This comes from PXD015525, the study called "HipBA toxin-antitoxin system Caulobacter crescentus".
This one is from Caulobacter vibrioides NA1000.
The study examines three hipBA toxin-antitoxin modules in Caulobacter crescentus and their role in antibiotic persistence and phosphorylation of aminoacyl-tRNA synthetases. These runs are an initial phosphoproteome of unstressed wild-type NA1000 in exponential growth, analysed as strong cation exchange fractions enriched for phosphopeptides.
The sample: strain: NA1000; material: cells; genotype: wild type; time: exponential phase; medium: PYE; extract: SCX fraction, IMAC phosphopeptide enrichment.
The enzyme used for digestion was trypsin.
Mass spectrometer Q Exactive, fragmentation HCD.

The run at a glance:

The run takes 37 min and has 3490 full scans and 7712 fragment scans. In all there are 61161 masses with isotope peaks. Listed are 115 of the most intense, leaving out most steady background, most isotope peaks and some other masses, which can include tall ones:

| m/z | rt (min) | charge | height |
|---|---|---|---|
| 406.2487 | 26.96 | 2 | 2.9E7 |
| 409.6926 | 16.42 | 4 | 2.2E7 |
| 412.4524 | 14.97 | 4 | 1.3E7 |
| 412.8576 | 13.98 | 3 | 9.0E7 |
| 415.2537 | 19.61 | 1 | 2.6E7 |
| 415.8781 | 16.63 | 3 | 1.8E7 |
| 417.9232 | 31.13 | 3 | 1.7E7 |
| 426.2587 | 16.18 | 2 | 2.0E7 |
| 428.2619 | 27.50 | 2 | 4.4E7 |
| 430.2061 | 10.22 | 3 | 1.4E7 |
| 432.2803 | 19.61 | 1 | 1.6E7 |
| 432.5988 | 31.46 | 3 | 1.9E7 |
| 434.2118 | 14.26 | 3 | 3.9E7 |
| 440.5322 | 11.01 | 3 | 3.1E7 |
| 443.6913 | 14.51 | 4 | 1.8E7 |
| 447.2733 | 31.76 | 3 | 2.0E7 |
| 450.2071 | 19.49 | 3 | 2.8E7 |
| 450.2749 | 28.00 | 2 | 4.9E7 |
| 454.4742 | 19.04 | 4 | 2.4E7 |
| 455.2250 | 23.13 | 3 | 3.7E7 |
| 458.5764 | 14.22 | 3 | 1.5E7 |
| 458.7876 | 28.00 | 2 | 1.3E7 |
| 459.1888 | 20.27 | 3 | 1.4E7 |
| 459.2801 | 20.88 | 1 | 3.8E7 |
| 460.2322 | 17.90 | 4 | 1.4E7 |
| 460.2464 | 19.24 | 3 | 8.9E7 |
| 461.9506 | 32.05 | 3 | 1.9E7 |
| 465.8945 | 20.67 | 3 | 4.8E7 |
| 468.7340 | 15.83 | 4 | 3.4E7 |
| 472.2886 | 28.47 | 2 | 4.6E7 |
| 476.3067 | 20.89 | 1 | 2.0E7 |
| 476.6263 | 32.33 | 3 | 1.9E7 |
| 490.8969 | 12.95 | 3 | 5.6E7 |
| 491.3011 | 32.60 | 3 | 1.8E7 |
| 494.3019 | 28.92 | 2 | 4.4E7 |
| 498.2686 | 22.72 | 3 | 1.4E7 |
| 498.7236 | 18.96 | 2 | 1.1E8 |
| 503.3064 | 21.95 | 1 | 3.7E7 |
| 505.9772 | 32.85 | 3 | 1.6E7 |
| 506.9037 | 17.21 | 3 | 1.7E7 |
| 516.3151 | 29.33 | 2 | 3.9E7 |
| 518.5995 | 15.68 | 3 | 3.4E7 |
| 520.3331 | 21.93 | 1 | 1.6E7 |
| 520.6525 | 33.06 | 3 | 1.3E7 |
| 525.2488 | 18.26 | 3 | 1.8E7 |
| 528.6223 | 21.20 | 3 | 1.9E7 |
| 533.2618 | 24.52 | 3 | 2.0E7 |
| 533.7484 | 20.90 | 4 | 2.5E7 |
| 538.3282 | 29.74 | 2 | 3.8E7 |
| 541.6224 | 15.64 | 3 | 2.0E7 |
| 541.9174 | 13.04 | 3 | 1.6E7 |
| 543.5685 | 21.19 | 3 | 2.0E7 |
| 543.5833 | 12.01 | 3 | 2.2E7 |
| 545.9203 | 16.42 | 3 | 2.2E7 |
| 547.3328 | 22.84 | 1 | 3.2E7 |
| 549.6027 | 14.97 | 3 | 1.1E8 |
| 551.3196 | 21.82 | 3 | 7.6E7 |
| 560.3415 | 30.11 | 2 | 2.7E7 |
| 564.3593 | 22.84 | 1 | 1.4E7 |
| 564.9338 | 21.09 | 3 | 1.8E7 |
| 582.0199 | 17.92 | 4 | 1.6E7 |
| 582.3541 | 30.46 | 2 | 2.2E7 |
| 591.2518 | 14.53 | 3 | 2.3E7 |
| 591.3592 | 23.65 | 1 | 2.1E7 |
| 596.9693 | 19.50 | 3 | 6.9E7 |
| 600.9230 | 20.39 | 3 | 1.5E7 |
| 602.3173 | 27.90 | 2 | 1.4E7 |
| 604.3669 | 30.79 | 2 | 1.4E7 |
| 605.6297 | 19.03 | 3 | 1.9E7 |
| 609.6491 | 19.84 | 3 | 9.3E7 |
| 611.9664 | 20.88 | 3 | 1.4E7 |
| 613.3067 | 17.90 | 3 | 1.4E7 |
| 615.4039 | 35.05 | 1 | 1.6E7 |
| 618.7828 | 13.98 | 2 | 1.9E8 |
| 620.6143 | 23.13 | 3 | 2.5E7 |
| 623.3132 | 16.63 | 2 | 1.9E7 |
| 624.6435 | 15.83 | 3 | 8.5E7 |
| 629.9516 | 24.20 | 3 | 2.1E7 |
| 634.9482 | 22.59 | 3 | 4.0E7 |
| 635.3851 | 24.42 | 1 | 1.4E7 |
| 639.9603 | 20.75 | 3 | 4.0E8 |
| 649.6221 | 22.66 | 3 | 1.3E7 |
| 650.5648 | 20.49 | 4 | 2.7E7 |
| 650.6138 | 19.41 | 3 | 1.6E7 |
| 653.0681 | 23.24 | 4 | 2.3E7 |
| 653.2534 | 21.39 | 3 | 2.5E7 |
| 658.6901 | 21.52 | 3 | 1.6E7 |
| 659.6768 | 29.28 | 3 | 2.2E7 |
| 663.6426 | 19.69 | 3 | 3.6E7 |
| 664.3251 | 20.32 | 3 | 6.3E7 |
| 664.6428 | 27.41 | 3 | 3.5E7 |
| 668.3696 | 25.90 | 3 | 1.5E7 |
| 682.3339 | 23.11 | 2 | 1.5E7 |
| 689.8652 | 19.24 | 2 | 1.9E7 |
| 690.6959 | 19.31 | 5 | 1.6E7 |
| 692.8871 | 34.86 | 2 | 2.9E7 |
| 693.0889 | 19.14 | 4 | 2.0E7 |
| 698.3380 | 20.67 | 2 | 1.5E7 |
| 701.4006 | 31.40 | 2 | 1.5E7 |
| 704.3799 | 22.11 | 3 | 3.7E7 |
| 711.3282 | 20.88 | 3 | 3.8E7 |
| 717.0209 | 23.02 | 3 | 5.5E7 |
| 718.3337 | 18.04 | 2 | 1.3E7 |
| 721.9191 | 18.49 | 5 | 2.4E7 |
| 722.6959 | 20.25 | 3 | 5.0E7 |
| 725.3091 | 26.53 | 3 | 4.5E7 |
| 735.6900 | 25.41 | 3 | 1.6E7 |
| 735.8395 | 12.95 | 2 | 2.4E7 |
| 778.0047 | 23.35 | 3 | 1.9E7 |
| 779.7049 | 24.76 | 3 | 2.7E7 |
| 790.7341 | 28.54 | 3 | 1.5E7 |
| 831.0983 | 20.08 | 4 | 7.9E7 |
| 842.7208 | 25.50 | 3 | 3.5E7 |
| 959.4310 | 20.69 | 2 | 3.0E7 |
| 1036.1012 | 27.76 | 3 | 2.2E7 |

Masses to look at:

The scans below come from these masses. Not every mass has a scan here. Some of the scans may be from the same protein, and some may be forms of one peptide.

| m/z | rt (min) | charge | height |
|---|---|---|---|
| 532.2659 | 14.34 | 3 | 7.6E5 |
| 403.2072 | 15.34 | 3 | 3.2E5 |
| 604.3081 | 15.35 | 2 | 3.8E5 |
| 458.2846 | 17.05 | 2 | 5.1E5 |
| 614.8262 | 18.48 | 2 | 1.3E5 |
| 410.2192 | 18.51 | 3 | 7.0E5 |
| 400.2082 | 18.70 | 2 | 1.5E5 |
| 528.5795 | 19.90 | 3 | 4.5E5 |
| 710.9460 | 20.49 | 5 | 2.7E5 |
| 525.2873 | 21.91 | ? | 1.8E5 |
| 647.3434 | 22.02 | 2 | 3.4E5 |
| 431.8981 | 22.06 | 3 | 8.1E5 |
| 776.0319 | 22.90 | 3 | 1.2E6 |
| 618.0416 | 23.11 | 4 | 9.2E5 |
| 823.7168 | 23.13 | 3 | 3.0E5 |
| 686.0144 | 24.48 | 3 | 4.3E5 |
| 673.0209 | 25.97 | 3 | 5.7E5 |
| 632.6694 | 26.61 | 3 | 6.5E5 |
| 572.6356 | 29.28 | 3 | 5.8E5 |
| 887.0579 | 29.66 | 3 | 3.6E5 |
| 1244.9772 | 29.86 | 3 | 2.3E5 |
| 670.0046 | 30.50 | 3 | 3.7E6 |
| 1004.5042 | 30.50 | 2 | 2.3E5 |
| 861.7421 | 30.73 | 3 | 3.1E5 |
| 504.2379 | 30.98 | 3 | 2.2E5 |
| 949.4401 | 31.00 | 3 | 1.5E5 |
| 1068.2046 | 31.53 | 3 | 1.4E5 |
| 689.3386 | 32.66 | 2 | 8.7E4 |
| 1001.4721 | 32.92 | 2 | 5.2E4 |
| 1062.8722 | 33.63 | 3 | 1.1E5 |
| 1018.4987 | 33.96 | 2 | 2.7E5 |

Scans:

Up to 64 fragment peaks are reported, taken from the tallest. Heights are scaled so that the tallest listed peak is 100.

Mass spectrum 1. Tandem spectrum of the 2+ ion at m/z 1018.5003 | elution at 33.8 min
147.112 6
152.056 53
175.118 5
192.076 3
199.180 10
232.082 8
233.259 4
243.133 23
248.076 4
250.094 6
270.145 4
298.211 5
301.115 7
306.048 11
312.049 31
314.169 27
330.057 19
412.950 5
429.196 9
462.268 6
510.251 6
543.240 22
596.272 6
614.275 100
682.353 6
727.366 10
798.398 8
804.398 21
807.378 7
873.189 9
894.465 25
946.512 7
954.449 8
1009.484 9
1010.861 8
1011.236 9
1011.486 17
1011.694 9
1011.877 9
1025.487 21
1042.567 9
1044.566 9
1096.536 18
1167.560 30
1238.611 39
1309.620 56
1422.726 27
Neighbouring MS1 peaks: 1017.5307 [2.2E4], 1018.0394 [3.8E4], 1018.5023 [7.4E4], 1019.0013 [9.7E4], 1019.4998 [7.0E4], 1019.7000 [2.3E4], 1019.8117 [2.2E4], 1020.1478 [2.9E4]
Peak labels: {"147.112": "y1 +K", "510.251": "y4 +SFE", "894.465": "y7 +LRD", "1009.484": "y8 +D", "1096.536": "y9 +S", "1167.560": "y10 +A", "1238.611": "y11 +A", "1309.620": "y12 +A", "1422.726": "y13 +I", "804.398": "y15^2+ +NA", "243.133": "b2 +[+27.9949]-TL", "314.169": "b3 +A", "429.196": "b4 +D", "543.240": "b5 +N", "614.275": "b6 +A", "727.366": "b7 +I", "798.398": "b8 +A", "807.378": "b16^2+", "596.272": "b6-H2O", "301.115": "ADN internal"}
Proposed sequence: [+27.9949]-TLADNAIAAASDLRDSFEK - 90%

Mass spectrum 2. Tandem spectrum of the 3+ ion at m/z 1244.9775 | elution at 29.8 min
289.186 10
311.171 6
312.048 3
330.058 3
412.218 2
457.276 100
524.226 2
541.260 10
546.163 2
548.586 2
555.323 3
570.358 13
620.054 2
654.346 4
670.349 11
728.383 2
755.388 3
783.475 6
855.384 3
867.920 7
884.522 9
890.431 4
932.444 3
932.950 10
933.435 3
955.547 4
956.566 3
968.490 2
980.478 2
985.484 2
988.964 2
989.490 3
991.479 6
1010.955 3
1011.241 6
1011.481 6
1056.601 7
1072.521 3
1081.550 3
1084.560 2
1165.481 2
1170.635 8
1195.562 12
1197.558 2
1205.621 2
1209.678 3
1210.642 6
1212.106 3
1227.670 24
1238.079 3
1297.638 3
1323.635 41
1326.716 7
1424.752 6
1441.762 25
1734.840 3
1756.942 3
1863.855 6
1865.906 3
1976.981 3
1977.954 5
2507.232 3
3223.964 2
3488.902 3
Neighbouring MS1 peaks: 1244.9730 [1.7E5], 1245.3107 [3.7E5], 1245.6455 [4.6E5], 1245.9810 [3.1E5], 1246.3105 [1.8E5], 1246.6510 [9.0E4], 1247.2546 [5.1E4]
Peak labels: {"289.186": "y3 +AAK", "457.276": "y5 +PA", "570.358": "y6 +I", "783.475": "y8 +NV", "884.522": "y9 +T", "955.547": "y10 +A", "1056.601": "y11 +T", "1170.635": "y12 +N", "1227.670": "y13 +G", "1326.716": "y14 +V", "1441.762": "y15 +D", "1756.942": "y18 +TTI", "555.323": "b5", "670.349": "b6 +D", "890.431": "b8 +GY", "991.479": "b9 +T", "1195.562": "b11 +GF", "1323.635": "b12 +Q", "1734.840": "b16", "867.920": "b16^2+", "1863.855": "b17 +E", "932.444": "b17^2+", "1976.981": "b18 +I", "1209.678": "y13-H2O", "1210.642": "y13-NH3", "1424.752": "y15-NH3", "980.478": "b18-NH3^2+", "311.171": "PAAA internal", "412.218": "PSNL internal", "541.260": "PSNLE internal", "654.346": "PSNLEI internal"}
Proposed sequence: ARVLDDGYTGFQPSNLEITTIDVGNTATNVIPAAAK - 99%

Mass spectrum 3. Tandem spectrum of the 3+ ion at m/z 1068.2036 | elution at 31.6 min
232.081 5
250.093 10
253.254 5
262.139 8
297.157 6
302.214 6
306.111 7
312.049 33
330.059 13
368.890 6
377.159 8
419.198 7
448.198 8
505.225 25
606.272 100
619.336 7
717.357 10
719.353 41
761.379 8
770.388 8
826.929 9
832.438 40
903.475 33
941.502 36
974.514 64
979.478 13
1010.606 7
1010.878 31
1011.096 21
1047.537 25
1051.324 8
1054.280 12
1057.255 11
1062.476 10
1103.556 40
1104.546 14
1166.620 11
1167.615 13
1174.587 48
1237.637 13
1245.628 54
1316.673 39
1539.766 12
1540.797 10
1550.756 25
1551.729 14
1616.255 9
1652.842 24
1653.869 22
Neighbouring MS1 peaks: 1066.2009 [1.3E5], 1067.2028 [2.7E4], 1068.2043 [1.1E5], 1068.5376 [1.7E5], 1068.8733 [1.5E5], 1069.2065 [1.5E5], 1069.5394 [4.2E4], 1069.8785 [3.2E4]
Peak labels: {"262.139": "y2 +DK", "448.198": "y4 +AD", "505.225": "y5 +G", "606.272": "y6 +T", "719.353": "y7 +I", "832.438": "y8 +L", "903.475": "y9 +A", "974.514": "y10 +A", "1103.556": "y11 +E", "1174.587": "y12 +A", "1245.628": "y13 +A", "1316.673": "y14 +A", "1550.756": "y16 +SM[+15.9949]", "941.502": "b9", "1166.620": "b12 +PGA", "1237.637": "b13 +A", "619.336": "b13^2+", "1539.766": "b17", "770.388": "b17^2+", "1652.842": "b18 +L", "826.929": "b18^2+", "979.478": "b21^2+ +SM[+15.9949]A", "761.379": "b17-H2O^2+", "297.157": "PGAA internal", "306.111": "SM[+15.9949]A internal", "1167.615": "b12 isotope"}
Proposed sequence: AVDGLLDRTPGAAGSSALSM[+15.9949]AAAEAALITGADDK - 99%

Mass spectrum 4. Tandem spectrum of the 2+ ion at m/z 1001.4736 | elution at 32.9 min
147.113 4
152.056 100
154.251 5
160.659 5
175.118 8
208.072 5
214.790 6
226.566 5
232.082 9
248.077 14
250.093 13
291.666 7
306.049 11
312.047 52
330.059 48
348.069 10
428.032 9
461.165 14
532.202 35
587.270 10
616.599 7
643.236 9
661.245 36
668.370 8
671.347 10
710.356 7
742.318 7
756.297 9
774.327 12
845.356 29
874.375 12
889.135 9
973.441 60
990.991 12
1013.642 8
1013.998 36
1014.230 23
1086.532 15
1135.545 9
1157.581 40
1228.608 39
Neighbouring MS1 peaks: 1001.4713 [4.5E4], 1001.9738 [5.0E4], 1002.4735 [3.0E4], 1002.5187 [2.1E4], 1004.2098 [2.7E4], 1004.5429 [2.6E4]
Peak labels: {"175.118": "y1 +R", "587.270": "y5", "874.375": "y8 +ESA", "973.441": "y9 +V", "1086.532": "y10 +I", "1157.581": "y11 +A", "1228.608": "y12 +A", "671.347": "y13^2+ +L", "461.165": "b4", "532.202": "b5 +A", "661.245": "b6 +E", "774.327": "b7 +L", "845.356": "b8 +A", "643.236": "b6-H2O"}
Proposed sequence: [-17.0265]-QFSDAELAAIVESAHSMGR - 99%

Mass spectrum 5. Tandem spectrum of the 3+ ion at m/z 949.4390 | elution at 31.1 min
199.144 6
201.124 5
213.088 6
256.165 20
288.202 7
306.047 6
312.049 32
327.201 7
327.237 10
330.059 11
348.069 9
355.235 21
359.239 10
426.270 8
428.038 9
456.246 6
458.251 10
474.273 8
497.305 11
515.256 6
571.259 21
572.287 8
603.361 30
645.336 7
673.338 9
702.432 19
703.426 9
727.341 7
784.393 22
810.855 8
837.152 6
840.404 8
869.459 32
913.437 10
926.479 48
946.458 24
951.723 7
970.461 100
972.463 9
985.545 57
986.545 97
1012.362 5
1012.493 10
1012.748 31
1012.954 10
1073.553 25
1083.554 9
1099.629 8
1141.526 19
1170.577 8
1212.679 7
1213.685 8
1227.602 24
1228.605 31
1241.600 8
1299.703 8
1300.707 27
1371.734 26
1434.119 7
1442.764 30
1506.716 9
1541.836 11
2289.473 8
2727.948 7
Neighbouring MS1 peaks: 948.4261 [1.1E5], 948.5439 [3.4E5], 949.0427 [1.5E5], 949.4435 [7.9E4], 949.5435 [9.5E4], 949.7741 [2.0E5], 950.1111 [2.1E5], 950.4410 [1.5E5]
Peak labels: {"288.202": "y2 +LR", "359.239": "y3 +A", "474.273": "y4 +D", "784.393": "y6 +FY", "913.437": "y7 +E", "970.461": "y8 +G", "1083.554": "y9 +I", "1170.577": "y10 +S", "1227.602": "y11 +G", "515.256": "b4", "727.341": "b6 +PD", "1141.526": "b10", "571.259": "b10^2+", "213.088": "b2-NH3", "1228.605": "y11 isotope"}
Proposed sequence: TQREPDLADDVTDYGSIGEFYDALR - 99%
Another precursor seems to contribute: VVGVVAASNLPADVPAFLR, 2+, precursor 948.04. Ions: b2 199.144, b3 256.165, b4 355.235, y5 603.361, y6 702.432, y9 985.545, y11 1212.679, y12 1299.703

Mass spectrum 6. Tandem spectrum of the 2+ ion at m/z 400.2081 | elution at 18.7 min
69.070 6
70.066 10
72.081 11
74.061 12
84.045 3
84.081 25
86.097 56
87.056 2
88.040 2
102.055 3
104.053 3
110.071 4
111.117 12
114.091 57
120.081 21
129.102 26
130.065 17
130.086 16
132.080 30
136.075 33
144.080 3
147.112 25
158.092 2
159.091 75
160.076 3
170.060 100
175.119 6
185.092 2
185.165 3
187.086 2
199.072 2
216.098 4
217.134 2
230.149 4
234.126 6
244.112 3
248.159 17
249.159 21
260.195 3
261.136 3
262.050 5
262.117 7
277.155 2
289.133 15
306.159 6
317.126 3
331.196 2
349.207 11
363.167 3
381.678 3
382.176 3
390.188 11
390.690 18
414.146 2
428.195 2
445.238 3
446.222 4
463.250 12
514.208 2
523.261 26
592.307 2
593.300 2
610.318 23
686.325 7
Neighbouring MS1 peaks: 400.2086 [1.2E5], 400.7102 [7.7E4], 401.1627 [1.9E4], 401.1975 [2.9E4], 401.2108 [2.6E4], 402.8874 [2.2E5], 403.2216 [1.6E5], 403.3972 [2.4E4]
Peak labels: {"175.119": "y1 +R", "523.261": "y5", "686.325": "y6 +Y", "277.155": "b2 +LY", "158.092": "y1-NH3", "249.159": "a2", "86.097": "imm(L/I)", "120.081": "imm(F)", "136.075": "imm(Y)"}
Proposed sequence: LYGSFGR - 90%

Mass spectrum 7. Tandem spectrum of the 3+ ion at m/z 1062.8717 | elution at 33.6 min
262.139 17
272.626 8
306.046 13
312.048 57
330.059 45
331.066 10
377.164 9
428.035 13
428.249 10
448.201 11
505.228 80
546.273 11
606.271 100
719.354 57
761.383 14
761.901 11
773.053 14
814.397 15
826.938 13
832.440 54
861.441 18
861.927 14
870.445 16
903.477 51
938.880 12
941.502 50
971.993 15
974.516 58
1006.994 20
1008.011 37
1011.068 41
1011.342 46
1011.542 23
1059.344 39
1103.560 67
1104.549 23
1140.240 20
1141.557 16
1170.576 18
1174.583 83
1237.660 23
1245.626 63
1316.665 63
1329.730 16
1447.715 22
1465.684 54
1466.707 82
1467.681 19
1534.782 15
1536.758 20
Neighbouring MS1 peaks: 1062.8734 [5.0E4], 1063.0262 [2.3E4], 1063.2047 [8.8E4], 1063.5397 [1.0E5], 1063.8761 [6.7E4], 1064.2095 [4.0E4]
Relative to scan 3, the neutral mass is about 16.00 Da lighter. Recurring here: scan 3's y7, y8, y9, y10, y11, y12, y13 and y14.
Peak labels: {"262.139": "y2 +DK", "377.164": "y3 +D", "448.201": "y4 +A", "505.228": "y5 +G", "606.271": "y6 +T", "719.354": "y7 +I", "832.440": "y8 +L", "903.477": "y9 +A", "974.516": "y10 +A", "1103.560": "y11 +E", "1174.583": "y12 +A", "1245.626": "y13 +A", "1316.665": "y14 +A", "1447.715": "y15 +M", "941.502": "b9", "1237.660": "b13", "826.938": "b18^2+", "870.445": "b19^2+ +S", "1006.994": "b22^2+ +MAA", "761.383": "b17-H2O^2+", "861.441": "b19-H2O^2+", "861.927": "b19-NH3^2+"}
Proposed sequence: AVDGLLDRTPGAAGSSALSMAAAEAALITGADDK - 99%

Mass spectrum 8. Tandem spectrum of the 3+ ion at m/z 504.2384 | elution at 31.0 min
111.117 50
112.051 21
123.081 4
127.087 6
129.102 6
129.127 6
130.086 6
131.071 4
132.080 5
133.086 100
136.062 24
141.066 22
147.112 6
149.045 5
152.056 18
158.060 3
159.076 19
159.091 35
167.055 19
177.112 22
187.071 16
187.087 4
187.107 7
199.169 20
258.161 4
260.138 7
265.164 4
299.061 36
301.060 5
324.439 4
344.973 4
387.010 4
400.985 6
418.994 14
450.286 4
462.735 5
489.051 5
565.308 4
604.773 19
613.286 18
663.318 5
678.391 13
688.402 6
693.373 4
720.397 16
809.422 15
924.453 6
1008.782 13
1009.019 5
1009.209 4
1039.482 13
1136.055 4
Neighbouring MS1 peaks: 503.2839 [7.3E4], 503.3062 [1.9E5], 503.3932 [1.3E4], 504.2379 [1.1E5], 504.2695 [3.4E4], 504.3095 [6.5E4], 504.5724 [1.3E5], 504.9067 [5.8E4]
Peak labels: {"147.112": "y1 +K", "450.286": "y3 +RF", "565.308": "y4 +D", "678.391": "y5 +L", "809.422": "y6 +M", "924.453": "y7 +D", "462.735": "y7^2+", "1039.482": "y8 +D", "613.286": "y9^2+ +W", "187.071": "b2 +AD", "129.102": "y1-H2O", "130.086": "y1-NH3", "604.773": "y9-NH3^2+", "159.076": "a2", "159.091": "imm(W)"}
Proposed sequence: ADVWDDMLDRFK - 99%

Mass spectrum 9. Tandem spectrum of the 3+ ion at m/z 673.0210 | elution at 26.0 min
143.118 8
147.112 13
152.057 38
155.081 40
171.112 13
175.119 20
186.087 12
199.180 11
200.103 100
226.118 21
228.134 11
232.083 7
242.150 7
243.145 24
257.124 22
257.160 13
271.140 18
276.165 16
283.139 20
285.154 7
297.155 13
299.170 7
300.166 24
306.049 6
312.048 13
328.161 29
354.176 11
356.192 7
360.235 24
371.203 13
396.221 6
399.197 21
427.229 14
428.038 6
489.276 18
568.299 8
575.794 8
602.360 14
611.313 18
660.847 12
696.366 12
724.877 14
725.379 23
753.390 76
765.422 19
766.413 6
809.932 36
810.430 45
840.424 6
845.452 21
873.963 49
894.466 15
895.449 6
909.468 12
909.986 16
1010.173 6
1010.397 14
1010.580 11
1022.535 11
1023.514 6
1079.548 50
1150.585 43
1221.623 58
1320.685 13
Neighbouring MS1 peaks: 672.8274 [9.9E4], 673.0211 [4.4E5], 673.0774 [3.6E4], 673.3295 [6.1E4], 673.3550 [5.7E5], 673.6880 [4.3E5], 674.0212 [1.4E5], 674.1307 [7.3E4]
Peak labels: {"147.112": "y1 +K", "360.235": "y3 +GR", "489.276": "y4 +E", "602.360": "y5 +I", "765.422": "y6 +Y", "894.466": "y7 +E", "1022.535": "y8 +Q", "1079.548": "y9 +G", "1150.585": "y10 +A", "575.794": "y10^2+", "1221.623": "y11 +A", "611.313": "y11^2+", "1320.685": "y12 +V", "660.847": "y12^2+", "696.366": "y13^2+ +A", "724.877": "y14^2+ +G", "753.390": "y15^2+ +G", "809.932": "y16^2+ +L", "845.452": "y17^2+ +A", "873.963": "y18^2+ +G", "909.468": "y19^2+ +A", "200.103": "b3 +AGA", "271.140": "b4 +A", "328.161": "b5 +G", "399.197": "b6 +A", "243.145": "a4", "300.166": "a5", "371.203": "a6", "143.118": "LG-CO internal", "171.112": "LG internal", "186.087": "GQ internal", "228.134": "LGG internal", "242.150": "GAL internal", "257.124": "AGQ internal", "285.154": "GGAV internal", "299.170": "GALG internal", "725.379": "y14^2+ isotope", "810.430": "y16^2+ isotope"}
Proposed sequence: AGAAGALGGAVAAGQEYIEGRK - 99%

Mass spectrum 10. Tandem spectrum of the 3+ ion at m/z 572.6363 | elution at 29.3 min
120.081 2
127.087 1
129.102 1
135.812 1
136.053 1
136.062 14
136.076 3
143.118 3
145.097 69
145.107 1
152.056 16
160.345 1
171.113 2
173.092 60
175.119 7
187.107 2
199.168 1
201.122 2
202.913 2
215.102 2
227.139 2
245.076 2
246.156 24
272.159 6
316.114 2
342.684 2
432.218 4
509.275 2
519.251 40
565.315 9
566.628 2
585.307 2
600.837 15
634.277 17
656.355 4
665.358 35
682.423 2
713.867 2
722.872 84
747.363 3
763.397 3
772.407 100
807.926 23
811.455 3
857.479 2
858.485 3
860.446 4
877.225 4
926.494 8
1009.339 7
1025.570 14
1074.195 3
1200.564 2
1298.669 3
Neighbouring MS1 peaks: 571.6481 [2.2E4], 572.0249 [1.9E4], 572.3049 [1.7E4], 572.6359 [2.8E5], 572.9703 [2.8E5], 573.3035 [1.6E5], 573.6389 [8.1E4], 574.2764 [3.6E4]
Peak labels: {"175.119": "y1 +R", "246.156": "y2 +A", "432.218": "y4 +GE", "519.251": "y5 +S", "634.277": "y6 +D", "747.363": "y7 +L", "860.446": "y8 +L", "565.315": "y10^2+ +LR", "600.837": "y11^2+ +A", "665.358": "y12^2+ +E", "722.872": "y13^2+ +D", "772.407": "y14^2+ +V", "807.926": "y15^2+ +A", "173.092": "b2 +TA", "272.159": "b3 +V", "656.355": "y12-H2O^2+", "713.867": "y13-H2O^2+", "763.397": "y14-H2O^2+", "145.097": "a2", "566.628": "precursor-H2O^3+", "143.118": "AV-CO internal", "171.113": "AV internal", "187.107": "VD-CO internal", "215.102": "VD internal", "245.076": "DE internal", "316.114": "DEA internal"}
Proposed sequence: TAVDEALRLLDSGEAR - 99%

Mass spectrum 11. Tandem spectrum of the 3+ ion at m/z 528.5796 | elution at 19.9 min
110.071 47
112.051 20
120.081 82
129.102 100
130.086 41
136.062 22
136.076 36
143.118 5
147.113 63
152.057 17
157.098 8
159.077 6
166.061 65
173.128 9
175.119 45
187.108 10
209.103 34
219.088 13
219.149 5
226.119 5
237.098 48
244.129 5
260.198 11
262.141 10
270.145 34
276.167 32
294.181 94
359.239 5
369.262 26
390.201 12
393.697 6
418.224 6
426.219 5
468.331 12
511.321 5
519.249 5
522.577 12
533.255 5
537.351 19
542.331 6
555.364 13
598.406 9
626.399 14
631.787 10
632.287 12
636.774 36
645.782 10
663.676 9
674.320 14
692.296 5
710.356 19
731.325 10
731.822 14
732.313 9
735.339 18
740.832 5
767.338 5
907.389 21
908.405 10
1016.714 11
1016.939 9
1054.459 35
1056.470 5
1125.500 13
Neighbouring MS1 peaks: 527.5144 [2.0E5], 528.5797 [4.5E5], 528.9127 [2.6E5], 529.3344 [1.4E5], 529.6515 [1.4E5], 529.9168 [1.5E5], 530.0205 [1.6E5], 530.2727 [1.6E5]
Peak labels: {"147.113": "y1 +K", "294.181": "y2 +F", "674.320": "y11^2+", "166.061": "b1 +[+27.9949]-H", "237.098": "b2 +A", "645.782": "b11^2+", "129.102": "y1-H2O", "130.086": "y1-NH3", "219.088": "b2-H2O", "1056.470": "b9-H2O", "636.774": "b11-H2O^2+", "209.103": "a2", "522.577": "precursor-H2O^3+", "110.071": "imm(H)", "120.081": "imm(F)", "136.076": "imm(Y)"}
Proposed sequence: [+27.9949]-HAFGDQYRATDFK - 40%

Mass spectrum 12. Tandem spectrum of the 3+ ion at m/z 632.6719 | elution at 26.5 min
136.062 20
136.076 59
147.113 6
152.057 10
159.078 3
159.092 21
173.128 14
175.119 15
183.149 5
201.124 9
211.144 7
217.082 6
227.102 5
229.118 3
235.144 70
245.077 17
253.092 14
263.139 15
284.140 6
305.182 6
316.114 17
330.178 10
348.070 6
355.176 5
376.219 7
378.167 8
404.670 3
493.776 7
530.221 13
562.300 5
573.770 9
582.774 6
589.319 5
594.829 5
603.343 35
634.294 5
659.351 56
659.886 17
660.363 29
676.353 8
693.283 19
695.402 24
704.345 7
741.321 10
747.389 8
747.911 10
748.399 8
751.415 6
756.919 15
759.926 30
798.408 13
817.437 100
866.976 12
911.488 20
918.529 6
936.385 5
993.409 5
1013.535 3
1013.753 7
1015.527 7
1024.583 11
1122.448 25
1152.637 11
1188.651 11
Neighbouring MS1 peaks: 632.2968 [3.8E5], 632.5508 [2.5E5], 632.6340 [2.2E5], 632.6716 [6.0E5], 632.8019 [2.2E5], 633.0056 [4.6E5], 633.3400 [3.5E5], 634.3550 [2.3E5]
Peak labels: {"175.119": "y1 +R", "603.343": "y10^2+", "659.886": "y11^2+ +L", "695.402": "y12^2+ +A", "759.926": "y13^2+ +E", "817.437": "y14^2+ +D", "866.976": "y15^2+ +V", "263.139": "b2 +YV", "378.167": "b3 +D", "1188.651": "y10-NH3", "594.829": "y10-NH3^2+", "751.415": "y13-NH3^2+", "235.144": "a2", "183.149": "LP-CO internal", "211.144": "LP internal", "217.082": "DE-CO internal", "245.077": "DE internal", "316.114": "DEA internal", "136.076": "imm(Y)"}
Proposed sequence: YVDEALPSYARPLFVR - 90%
Another precursor seems to contribute: EREDYWGGEIPWASAK, 3+, precursor 631.96. Ions: y1 147.113, y3 305.182, y4 376.219, b4 530.221, y5 562.300, y6 659.351, b5 693.283, b7 936.385, b8 993.409, y10 1015.527, b9 1122.448

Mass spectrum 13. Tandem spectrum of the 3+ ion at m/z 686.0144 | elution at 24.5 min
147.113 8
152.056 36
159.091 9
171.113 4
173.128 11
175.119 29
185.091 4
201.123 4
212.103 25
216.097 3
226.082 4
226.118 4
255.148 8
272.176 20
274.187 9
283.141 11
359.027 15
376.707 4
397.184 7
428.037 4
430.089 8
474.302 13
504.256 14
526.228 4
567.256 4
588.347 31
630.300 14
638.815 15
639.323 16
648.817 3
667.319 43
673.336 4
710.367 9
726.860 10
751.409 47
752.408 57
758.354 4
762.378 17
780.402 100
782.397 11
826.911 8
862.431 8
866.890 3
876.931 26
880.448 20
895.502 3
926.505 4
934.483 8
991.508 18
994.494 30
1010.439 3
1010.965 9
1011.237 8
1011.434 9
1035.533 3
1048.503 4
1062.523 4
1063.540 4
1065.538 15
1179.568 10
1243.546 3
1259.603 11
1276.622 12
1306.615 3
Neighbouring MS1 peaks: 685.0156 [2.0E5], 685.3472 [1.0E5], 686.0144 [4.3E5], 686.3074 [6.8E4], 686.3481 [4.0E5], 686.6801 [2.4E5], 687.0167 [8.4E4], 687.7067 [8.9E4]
Peak labels: {"175.119": "y1 +R", "274.187": "y2 +V", "474.302": "y4 +SI", "588.347": "y5 +N", "751.409": "y6 +Y", "880.448": "y7 +E", "994.494": "y8 +N", "1065.538": "y9 +A", "1179.568": "y10 +N", "1276.622": "y11 +P", "638.815": "y11^2+", "504.256": "b4", "667.319": "b5 +Y", "780.402": "b6 +L", "991.508": "b8 +PN", "1062.523": "b9 +A", "862.431": "y7-H2O", "1048.503": "y9-NH3", "1259.603": "y11-NH3", "630.300": "y11-NH3^2+", "639.323": "a5", "752.408": "a6", "173.128": "SI-CO internal", "201.123": "SI internal", "212.103": "PN internal", "283.141": "PNA internal", "397.184": "PNAN internal", "526.228": "PNANE internal"}
Proposed sequence: ARFEYLPNANEYNSIVR - 99%

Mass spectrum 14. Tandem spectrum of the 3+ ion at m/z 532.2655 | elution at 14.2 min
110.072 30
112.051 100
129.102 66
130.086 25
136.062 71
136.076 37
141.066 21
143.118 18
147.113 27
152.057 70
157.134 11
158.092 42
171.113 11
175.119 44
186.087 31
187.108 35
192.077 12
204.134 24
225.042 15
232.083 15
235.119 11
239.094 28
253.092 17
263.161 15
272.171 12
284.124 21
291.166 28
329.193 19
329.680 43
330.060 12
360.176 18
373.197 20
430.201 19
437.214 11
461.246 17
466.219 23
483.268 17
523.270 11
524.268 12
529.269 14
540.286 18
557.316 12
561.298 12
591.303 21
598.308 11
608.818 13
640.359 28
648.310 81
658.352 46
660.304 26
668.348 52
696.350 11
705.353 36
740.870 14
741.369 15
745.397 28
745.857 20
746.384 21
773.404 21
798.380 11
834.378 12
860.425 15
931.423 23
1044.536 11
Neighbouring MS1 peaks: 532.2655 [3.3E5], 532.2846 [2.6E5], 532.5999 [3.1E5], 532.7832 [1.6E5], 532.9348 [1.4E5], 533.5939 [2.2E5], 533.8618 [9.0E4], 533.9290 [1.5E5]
Peak labels: {"147.113": "y1 +K", "561.298": "y4 +EER", "658.352": "y5 +P", "329.680": "y5^2+", "745.397": "y6 +S", "373.197": "y6^2+", "1044.536": "y9 +GLE", "591.303": "y10^2+ +H", "705.353": "y12^2+ +ID", "740.870": "y13^2+ +A", "186.087": "b2 +NA", "129.102": "y1-H2O", "130.086": "y1-NH3", "696.350": "y12-H2O^2+", "158.092": "a2", "437.214": "AIDH internal", "110.072": "imm(H)", "741.369": "y13^2+ isotope"}
Proposed sequence: NAIDHGLESPEERK - 99%

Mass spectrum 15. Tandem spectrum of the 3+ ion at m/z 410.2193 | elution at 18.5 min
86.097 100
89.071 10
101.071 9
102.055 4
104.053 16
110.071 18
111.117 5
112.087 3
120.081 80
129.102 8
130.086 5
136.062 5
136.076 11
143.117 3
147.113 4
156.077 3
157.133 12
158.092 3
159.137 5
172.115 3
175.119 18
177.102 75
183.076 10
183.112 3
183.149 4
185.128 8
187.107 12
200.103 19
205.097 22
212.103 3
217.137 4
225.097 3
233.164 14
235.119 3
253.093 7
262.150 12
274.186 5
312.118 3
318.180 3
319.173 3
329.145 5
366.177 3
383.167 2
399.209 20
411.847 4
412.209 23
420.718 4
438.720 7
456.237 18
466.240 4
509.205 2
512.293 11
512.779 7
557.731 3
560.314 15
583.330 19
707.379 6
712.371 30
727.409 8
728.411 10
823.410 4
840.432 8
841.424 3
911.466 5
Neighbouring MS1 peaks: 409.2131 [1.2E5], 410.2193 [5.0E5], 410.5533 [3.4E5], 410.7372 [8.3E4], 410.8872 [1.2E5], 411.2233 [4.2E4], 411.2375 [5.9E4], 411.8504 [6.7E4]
Peak labels: {"175.119": "y1 +R", "262.150": "y2 +S", "399.209": "y3 +H", "512.293": "y4 +I", "583.330": "y5 +A", "712.371": "y6 +E", "840.432": "y7 +Q", "420.718": "y7^2+", "911.466": "y8 +A", "456.237": "y8^2+", "512.779": "y9^2+ +I", "205.097": "b2 +GF", "318.180": "b3 +I", "158.092": "y1-NH3", "823.410": "y7-NH3", "412.209": "y7-NH3^2+", "177.102": "a2", "157.133": "IA-CO internal", "185.128": "IA internal", "200.103": "AQ internal", "225.097": "HS internal", "329.145": "AQE internal", "86.097": "imm(L/I)", "101.071": "imm(Q)", "102.055": "imm(E)", "110.071": "imm(H)", "112.087": "imm(R-NH3)", "120.081": "imm(F)"}
Proposed sequence: GFIAQEAIHSR - 99%

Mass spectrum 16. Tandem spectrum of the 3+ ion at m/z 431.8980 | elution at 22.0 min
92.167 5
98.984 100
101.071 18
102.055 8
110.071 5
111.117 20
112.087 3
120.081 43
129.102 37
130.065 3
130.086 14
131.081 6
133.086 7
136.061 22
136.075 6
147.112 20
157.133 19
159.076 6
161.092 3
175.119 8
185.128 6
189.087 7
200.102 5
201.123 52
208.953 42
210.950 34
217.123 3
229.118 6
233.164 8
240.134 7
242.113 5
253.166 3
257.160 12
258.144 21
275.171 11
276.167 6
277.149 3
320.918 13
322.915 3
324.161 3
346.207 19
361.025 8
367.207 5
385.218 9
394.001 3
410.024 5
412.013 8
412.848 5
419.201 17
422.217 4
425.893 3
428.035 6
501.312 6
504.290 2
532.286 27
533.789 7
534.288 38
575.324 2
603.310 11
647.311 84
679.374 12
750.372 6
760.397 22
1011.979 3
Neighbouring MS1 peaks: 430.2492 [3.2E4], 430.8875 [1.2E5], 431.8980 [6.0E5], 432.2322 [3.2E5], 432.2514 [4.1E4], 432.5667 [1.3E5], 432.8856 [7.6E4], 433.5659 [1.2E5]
Peak labels: {"147.112": "y1 +K", "275.171": "y2 +Q", "346.207": "y3 +A", "217.123": "y4^2+ +S", "534.288": "y5 +T", "229.118": "b2 +DI", "385.218": "b3 +R", "532.286": "b4 +F", "647.311": "b5 +D", "324.161": "b5^2+", "760.397": "b6 +L", "129.102": "y1-H2O", "130.086": "y1-NH3", "257.160": "y2-H2O", "258.144": "y2-NH3", "367.207": "b3-H2O", "422.217": "b7-H2O^2+", "201.123": "a2", "504.290": "a4", "425.893": "precursor-H2O^3+", "131.081": "SA-CO internal", "159.076": "SA internal", "161.092": "TS-CO internal", "189.087": "TS internal", "200.102": "AQ internal", "419.201": "RFD internal", "101.071": "imm(Q)", "112.087": "imm(R-NH3)", "120.081": "imm(F)"}
Proposed sequence: DIRFDLTSAQK - 99%

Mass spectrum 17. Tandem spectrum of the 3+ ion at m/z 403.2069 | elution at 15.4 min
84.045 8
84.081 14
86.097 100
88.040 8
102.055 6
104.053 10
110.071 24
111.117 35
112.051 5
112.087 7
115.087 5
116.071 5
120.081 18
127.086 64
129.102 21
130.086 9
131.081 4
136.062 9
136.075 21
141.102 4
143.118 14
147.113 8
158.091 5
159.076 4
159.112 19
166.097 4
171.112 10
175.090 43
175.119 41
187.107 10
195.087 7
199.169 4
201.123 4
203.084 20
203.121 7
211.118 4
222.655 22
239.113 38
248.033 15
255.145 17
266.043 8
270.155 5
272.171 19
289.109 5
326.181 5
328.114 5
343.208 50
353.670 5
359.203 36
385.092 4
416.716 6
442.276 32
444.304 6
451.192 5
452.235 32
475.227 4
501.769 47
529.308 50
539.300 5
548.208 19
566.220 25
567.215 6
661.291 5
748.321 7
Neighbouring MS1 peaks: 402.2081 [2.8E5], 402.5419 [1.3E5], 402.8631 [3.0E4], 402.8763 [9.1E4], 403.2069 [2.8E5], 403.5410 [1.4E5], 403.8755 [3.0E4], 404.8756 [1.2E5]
Peak labels: {"175.119": "y1 +R", "272.171": "y2 +P", "343.208": "y3 +A", "442.276": "y4 +V", "529.308": "y5 +S", "239.113": "b2 +HT", "451.192": "b4 +PD", "566.220": "b5 +D", "158.091": "y1-NH3", "255.145": "y2-NH3", "326.181": "y3-NH3", "548.208": "b5-H2O", "661.291": "b6-H2O", "748.321": "b7-H2O", "211.118": "a2", "143.118": "VA-CO internal", "159.112": "SV-CO internal", "171.112": "VA internal", "187.107": "SV internal", "201.123": "LS internal", "328.114": "PDD internal", "86.097": "imm(L/I)", "88.040": "imm(D)", "110.071": "imm(H)", "112.087": "imm(R-NH3)"}
Proposed sequence: HTPDDLSVAPR - 99%

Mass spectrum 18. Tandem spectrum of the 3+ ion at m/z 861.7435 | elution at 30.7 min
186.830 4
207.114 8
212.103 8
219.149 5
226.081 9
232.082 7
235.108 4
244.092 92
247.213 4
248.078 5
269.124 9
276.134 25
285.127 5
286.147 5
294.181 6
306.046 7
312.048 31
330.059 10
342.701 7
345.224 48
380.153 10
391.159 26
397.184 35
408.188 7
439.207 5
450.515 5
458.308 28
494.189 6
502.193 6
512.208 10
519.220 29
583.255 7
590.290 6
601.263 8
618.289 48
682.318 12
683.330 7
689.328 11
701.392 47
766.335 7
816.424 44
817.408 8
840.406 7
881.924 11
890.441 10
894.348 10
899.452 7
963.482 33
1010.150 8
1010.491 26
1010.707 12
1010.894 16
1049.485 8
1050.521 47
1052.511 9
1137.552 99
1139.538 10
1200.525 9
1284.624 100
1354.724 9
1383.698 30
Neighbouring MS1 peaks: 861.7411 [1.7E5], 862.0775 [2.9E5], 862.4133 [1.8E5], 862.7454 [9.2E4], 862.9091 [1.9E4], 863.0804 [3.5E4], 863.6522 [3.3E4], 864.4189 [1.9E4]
Peak labels: {"345.224": "y3 +GLR", "458.308": "y4 +I", "294.181": "y5^2+ +E", "701.392": "y6 +N", "816.424": "y7 +D", "963.482": "y8 +F", "1050.521": "y9 +S", "1137.552": "y10 +S", "1284.624": "y11 +F", "1383.698": "y12 +V", "890.441": "y16^2+", "244.092": "b2 +DQ", "391.159": "b3 +F", "519.220": "b4 +Q", "618.289": "b5 +V", "689.328": "b6 +A", "1200.525": "b11", "881.924": "y16-NH3^2+", "226.081": "b2-H2O", "502.193": "b4-NH3", "601.263": "b5-NH3", "590.290": "a5", "207.114": "FS-CO internal", "212.103": "PN internal", "235.108": "FS internal", "269.124": "PNG internal", "276.134": "QF internal", "397.184": "PNGQ internal"}
Proposed sequence: DQFQVADPNGQVFSSFDNEIGLR - 99%

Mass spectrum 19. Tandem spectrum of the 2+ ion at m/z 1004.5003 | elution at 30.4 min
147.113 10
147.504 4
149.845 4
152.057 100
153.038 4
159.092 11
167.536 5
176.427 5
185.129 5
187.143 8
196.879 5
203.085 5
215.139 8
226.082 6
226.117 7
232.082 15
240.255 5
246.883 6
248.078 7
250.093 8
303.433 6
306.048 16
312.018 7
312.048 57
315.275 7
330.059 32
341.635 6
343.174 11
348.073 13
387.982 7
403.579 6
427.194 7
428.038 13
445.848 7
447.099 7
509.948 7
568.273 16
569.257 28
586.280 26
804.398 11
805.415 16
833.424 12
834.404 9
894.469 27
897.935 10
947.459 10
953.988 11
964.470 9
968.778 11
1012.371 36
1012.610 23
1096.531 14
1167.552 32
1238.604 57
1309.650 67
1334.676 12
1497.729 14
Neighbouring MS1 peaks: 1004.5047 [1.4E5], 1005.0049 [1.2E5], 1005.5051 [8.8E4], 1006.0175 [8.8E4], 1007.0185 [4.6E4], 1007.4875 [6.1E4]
Against scan 1, this peptide measures about 28.00 Da lighter. Recurring here: scan 1's y1, y7, y9, y10, y11 and y15^2+. Shifted by that mass: that scan's b2 to 215.139, b6 to 586.280.
Peak labels: {"147.113": "y1 +K", "894.469": "y7", "1096.531": "y9 +SD", "1167.552": "y10 +A", "1238.604": "y11 +A", "1309.650": "y12 +A", "804.398": "y15^2+ +NAI", "953.988": "y18^2+ +LAD", "215.139": "b2 +TL", "586.280": "b6", "568.273": "b6-H2O", "569.257": "b6-NH3", "187.143": "a2"}
Proposed sequence: TLADNAIAAASDLRDSFEK - 99%

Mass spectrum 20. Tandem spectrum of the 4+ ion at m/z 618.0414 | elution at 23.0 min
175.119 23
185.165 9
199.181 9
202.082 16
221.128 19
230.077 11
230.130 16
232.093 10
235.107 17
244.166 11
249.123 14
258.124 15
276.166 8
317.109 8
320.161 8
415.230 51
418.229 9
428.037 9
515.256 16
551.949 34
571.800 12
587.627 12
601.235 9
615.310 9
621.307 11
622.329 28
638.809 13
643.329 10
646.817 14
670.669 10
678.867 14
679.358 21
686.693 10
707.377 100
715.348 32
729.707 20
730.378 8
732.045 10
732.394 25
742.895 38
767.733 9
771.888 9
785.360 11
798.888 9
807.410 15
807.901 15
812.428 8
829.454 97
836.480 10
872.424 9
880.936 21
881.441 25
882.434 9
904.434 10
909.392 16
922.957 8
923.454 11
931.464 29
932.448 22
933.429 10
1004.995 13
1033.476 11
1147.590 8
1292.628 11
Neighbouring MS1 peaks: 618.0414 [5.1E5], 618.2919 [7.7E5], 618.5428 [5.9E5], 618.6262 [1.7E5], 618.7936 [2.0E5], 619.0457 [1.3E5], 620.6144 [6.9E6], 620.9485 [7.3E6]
Peak labels: {"732.394": "y6", "829.454": "y7 +P", "415.230": "y7^2+", "1292.628": "y11", "646.817": "y11^2+", "715.348": "y12^2+ +H", "771.888": "y13^2+ +L", "807.410": "y14^2+ +A", "880.936": "y15^2+ +F", "587.627": "y15^3+", "931.464": "y16^2+ +T", "621.307": "y16^3+", "1004.995": "y17^2+ +F", "232.093": "b3 +SGS", "812.428": "y7-NH3", "798.888": "y14-NH3^2+", "872.424": "y15-NH3^2+", "922.957": "y16-NH3^2+", "317.109": "SND internal", "320.161": "TFA internal", "881.441": "y15^2+ isotope", "923.454": "y16-NH3^2+ isotope"}
Proposed sequence: SGSNDFTFALHGNYEPNSLRDK - 90%

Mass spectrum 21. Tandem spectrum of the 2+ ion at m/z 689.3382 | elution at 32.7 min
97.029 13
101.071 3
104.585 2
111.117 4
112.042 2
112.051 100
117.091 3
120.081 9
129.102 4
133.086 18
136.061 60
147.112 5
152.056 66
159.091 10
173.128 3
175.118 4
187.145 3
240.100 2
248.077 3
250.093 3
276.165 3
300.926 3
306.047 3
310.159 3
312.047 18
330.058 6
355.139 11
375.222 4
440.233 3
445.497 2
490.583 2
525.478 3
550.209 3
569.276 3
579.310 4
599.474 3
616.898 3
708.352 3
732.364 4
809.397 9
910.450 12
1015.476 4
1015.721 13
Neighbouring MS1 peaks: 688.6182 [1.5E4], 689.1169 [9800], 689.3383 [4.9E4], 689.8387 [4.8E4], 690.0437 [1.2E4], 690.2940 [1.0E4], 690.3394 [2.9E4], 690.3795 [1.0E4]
Peak labels: {"147.112": "y1 +K", "375.222": "y3 +LD", "579.310": "y5 +GF", "708.352": "y6 +E", "809.397": "y7 +T", "910.450": "y8 +T", "355.139": "b3 +[-17.0265]-QGW", "569.276": "b5 +LT", "129.102": "y1-H2O", "101.071": "imm(Q)", "120.081": "imm(F)", "159.091": "imm(W)"}
Proposed sequence: [-17.0265]-QGWLTTEGFLDK - 99%

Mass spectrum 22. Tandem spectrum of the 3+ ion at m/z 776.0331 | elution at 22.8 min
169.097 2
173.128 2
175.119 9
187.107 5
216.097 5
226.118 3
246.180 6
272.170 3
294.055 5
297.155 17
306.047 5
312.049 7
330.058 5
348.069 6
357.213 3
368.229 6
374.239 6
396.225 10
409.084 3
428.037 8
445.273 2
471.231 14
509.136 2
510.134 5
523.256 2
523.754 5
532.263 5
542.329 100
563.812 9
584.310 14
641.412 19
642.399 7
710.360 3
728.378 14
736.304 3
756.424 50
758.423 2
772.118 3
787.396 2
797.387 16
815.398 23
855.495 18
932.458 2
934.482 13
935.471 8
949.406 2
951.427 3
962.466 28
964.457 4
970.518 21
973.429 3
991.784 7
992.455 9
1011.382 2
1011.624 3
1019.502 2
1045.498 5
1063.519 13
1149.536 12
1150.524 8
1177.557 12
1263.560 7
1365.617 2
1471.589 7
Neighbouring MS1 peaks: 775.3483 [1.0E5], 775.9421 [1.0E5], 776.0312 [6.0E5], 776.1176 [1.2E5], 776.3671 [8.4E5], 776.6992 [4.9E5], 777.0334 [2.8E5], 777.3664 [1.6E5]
Peak labels: -
Proposed sequence: not identified

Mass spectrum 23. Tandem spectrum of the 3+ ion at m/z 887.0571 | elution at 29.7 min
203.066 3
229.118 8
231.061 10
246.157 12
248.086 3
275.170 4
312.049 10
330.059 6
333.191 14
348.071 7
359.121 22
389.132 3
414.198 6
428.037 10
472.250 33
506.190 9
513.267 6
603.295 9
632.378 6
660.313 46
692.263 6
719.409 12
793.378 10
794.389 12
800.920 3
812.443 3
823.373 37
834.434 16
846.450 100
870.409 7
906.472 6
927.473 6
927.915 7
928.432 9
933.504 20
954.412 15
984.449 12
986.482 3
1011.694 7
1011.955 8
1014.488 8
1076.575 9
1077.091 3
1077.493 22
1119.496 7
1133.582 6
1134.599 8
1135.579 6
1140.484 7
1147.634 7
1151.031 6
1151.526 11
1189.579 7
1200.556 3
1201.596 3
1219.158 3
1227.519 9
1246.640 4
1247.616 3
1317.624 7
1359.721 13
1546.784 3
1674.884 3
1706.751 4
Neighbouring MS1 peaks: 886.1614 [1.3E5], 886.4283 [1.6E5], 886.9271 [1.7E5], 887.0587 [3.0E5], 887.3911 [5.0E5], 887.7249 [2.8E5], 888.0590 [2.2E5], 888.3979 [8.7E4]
Peak labels: {"246.157": "y2 +AR", "472.250": "y4 +PE", "603.295": "y5 +M", "660.313": "y6 +G", "823.373": "y7 +Y", "954.412": "y8 +M", "1140.484": "y10 +GE", "1227.519": "y11 +S", "870.409": "y15^2+", "927.915": "y16^2+ +D", "984.449": "y17^2+ +I", "1077.493": "y18^2+ +W", "1151.031": "y19^2+ +F", "231.061": "b2 +DD", "359.121": "b3 +Q", "506.190": "b4 +F", "692.263": "b5 +W", "1189.579": "b9", "1317.624": "b10 +Q", "203.066": "a2", "229.118": "ID internal", "389.132": "DSGE internal", "1151.526": "y19^2+ isotope"}
Proposed sequence: DDQFWIDRIQDSGEMYGMPEAR - 99%

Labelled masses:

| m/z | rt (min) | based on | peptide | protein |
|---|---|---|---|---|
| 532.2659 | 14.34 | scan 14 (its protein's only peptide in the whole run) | NAIDHGLESPEERK | cheAI (rests on one peptide) |
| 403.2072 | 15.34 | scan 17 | HTPDDLSVAPR | Metal-dependent hydrolase (A0A0H3C6G1) |
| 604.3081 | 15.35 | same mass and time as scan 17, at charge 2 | HTPDDLSVAPR | Metal-dependent hydrolase (A0A0H3C6G1) |
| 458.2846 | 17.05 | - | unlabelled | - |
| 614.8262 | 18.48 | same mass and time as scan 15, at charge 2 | GFIAQEAIHSR | Metal-dependent hydrolase (A0A0H3C6G1) |
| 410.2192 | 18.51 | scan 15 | GFIAQEAIHSR | Metal-dependent hydrolase (A0A0H3C6G1) |
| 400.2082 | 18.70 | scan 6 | LYGSFGR | OAR protein (A0A0H3C6X0) |
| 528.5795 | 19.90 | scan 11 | [+27.9949]-HAFGDQYRATDFK (only a guess) | Isocitrate dehydrogenase [NADP] (A0A0H3C9I5), if the peptide is right |
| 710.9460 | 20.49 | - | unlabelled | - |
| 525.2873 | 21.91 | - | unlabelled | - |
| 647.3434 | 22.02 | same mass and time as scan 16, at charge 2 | DIRFDLTSAQK | Metal-dependent hydrolase (A0A0H3C6G1) |
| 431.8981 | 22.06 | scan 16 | DIRFDLTSAQK | Metal-dependent hydrolase (A0A0H3C6G1) |
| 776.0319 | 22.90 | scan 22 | unlabelled | - |
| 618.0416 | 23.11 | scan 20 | SGSNDFTFALHGNYEPNSLRDK | OAR protein (A0A0H3C6X0) |
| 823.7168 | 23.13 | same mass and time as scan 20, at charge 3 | SGSNDFTFALHGNYEPNSLRDK | OAR protein (A0A0H3C6X0) |
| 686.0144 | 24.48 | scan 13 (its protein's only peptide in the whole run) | ARFEYLPNANEYNSIVR | GT1-family glycosyltransferase (A0A0H3C3T2) (rests on one peptide) |
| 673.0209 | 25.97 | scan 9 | AGAAGALGGAVAAGQEYIEGRK | OAR protein (A0A0H3C6X0) |
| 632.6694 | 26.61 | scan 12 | YVDEALPSYARPLFVR | Very-long-chain acyl-CoA synthetase (A0A0H3CAI6) |
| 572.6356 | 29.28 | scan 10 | TAVDEALRLLDSGEAR | dapD |
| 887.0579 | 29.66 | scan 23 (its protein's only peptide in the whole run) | DDQFWIDRIQDSGEMYGMPEAR | Zn-dependent hydrolase, glyoxalase II family (A0A0H3C7G9) (rests on one peptide) |
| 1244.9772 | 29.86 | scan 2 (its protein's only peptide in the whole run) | ARVLDDGYTGFQPSNLEITTIDVGNTATNVIPAAAK | dapE (rests on one peptide) |
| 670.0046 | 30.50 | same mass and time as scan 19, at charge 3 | TLADNAIAAASDLRDSFEK | DUF2170 domain-containing protein (A0A0H3C934) |
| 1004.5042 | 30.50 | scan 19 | TLADNAIAAASDLRDSFEK | DUF2170 domain-containing protein (A0A0H3C934) |
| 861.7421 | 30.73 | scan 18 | DQFQVADPNGQVFSSFDNEIGLR | OAR protein (A0A0H3C6X0) |
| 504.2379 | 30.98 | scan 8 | ADVWDDMLDRFK | Very-long-chain acyl-CoA synthetase (A0A0H3CAI6) |
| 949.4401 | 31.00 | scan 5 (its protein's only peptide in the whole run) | TQREPDLADDVTDYGSIGEFYDALR | Ferritin superfamily protein (A0A0H3C532) (rests on one peptide) |
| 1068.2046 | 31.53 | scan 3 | AVDGLLDRTPGAAGSSALSM[+15.9949]AAAEAALITGADDK | Uncharacterized protein (A0A0H3CCD8) |
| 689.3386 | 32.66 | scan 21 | [-17.0265]-QGWLTTEGFLDK | Isocitrate dehydrogenase [NADP] (A0A0H3C9I5) |
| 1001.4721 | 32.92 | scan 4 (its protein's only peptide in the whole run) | [-17.0265]-QFSDAELAAIVESAHSMGR | Imidazolonepropionase-related amidohydrolase (A0A0H3C5L3) (rests on one peptide) |
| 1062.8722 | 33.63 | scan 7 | AVDGLLDRTPGAAGSSALSMAAAEAALITGADDK | Uncharacterized protein (A0A0H3CCD8) |
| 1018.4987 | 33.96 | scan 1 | [+27.9949]-TLADNAIAAASDLRDSFEK | DUF2170 domain-containing protein (A0A0H3C934) |

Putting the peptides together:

- Scans 6, 9, 18 and 20: 4 peptides of OAR protein (CCNA_00974, A0A0H3C6X0). These scans cover residues 267-288, 519-540, 575-597 and 612-618 of its 1055 residues.
- Scans 8 and 12: 2 peptides of Very-long-chain acyl-CoA synthetase (CCNA_02384, A0A0H3CAI6). These scans cover residues 321-332 and 522-537 of its 596 residues.
- Scans 15, 16 and 17: 3 peptides of Metal-dependent hydrolase (CCNA_01406, A0A0H3C6G1). These scans cover residues 9-30 and 79-89 of its 285 residues.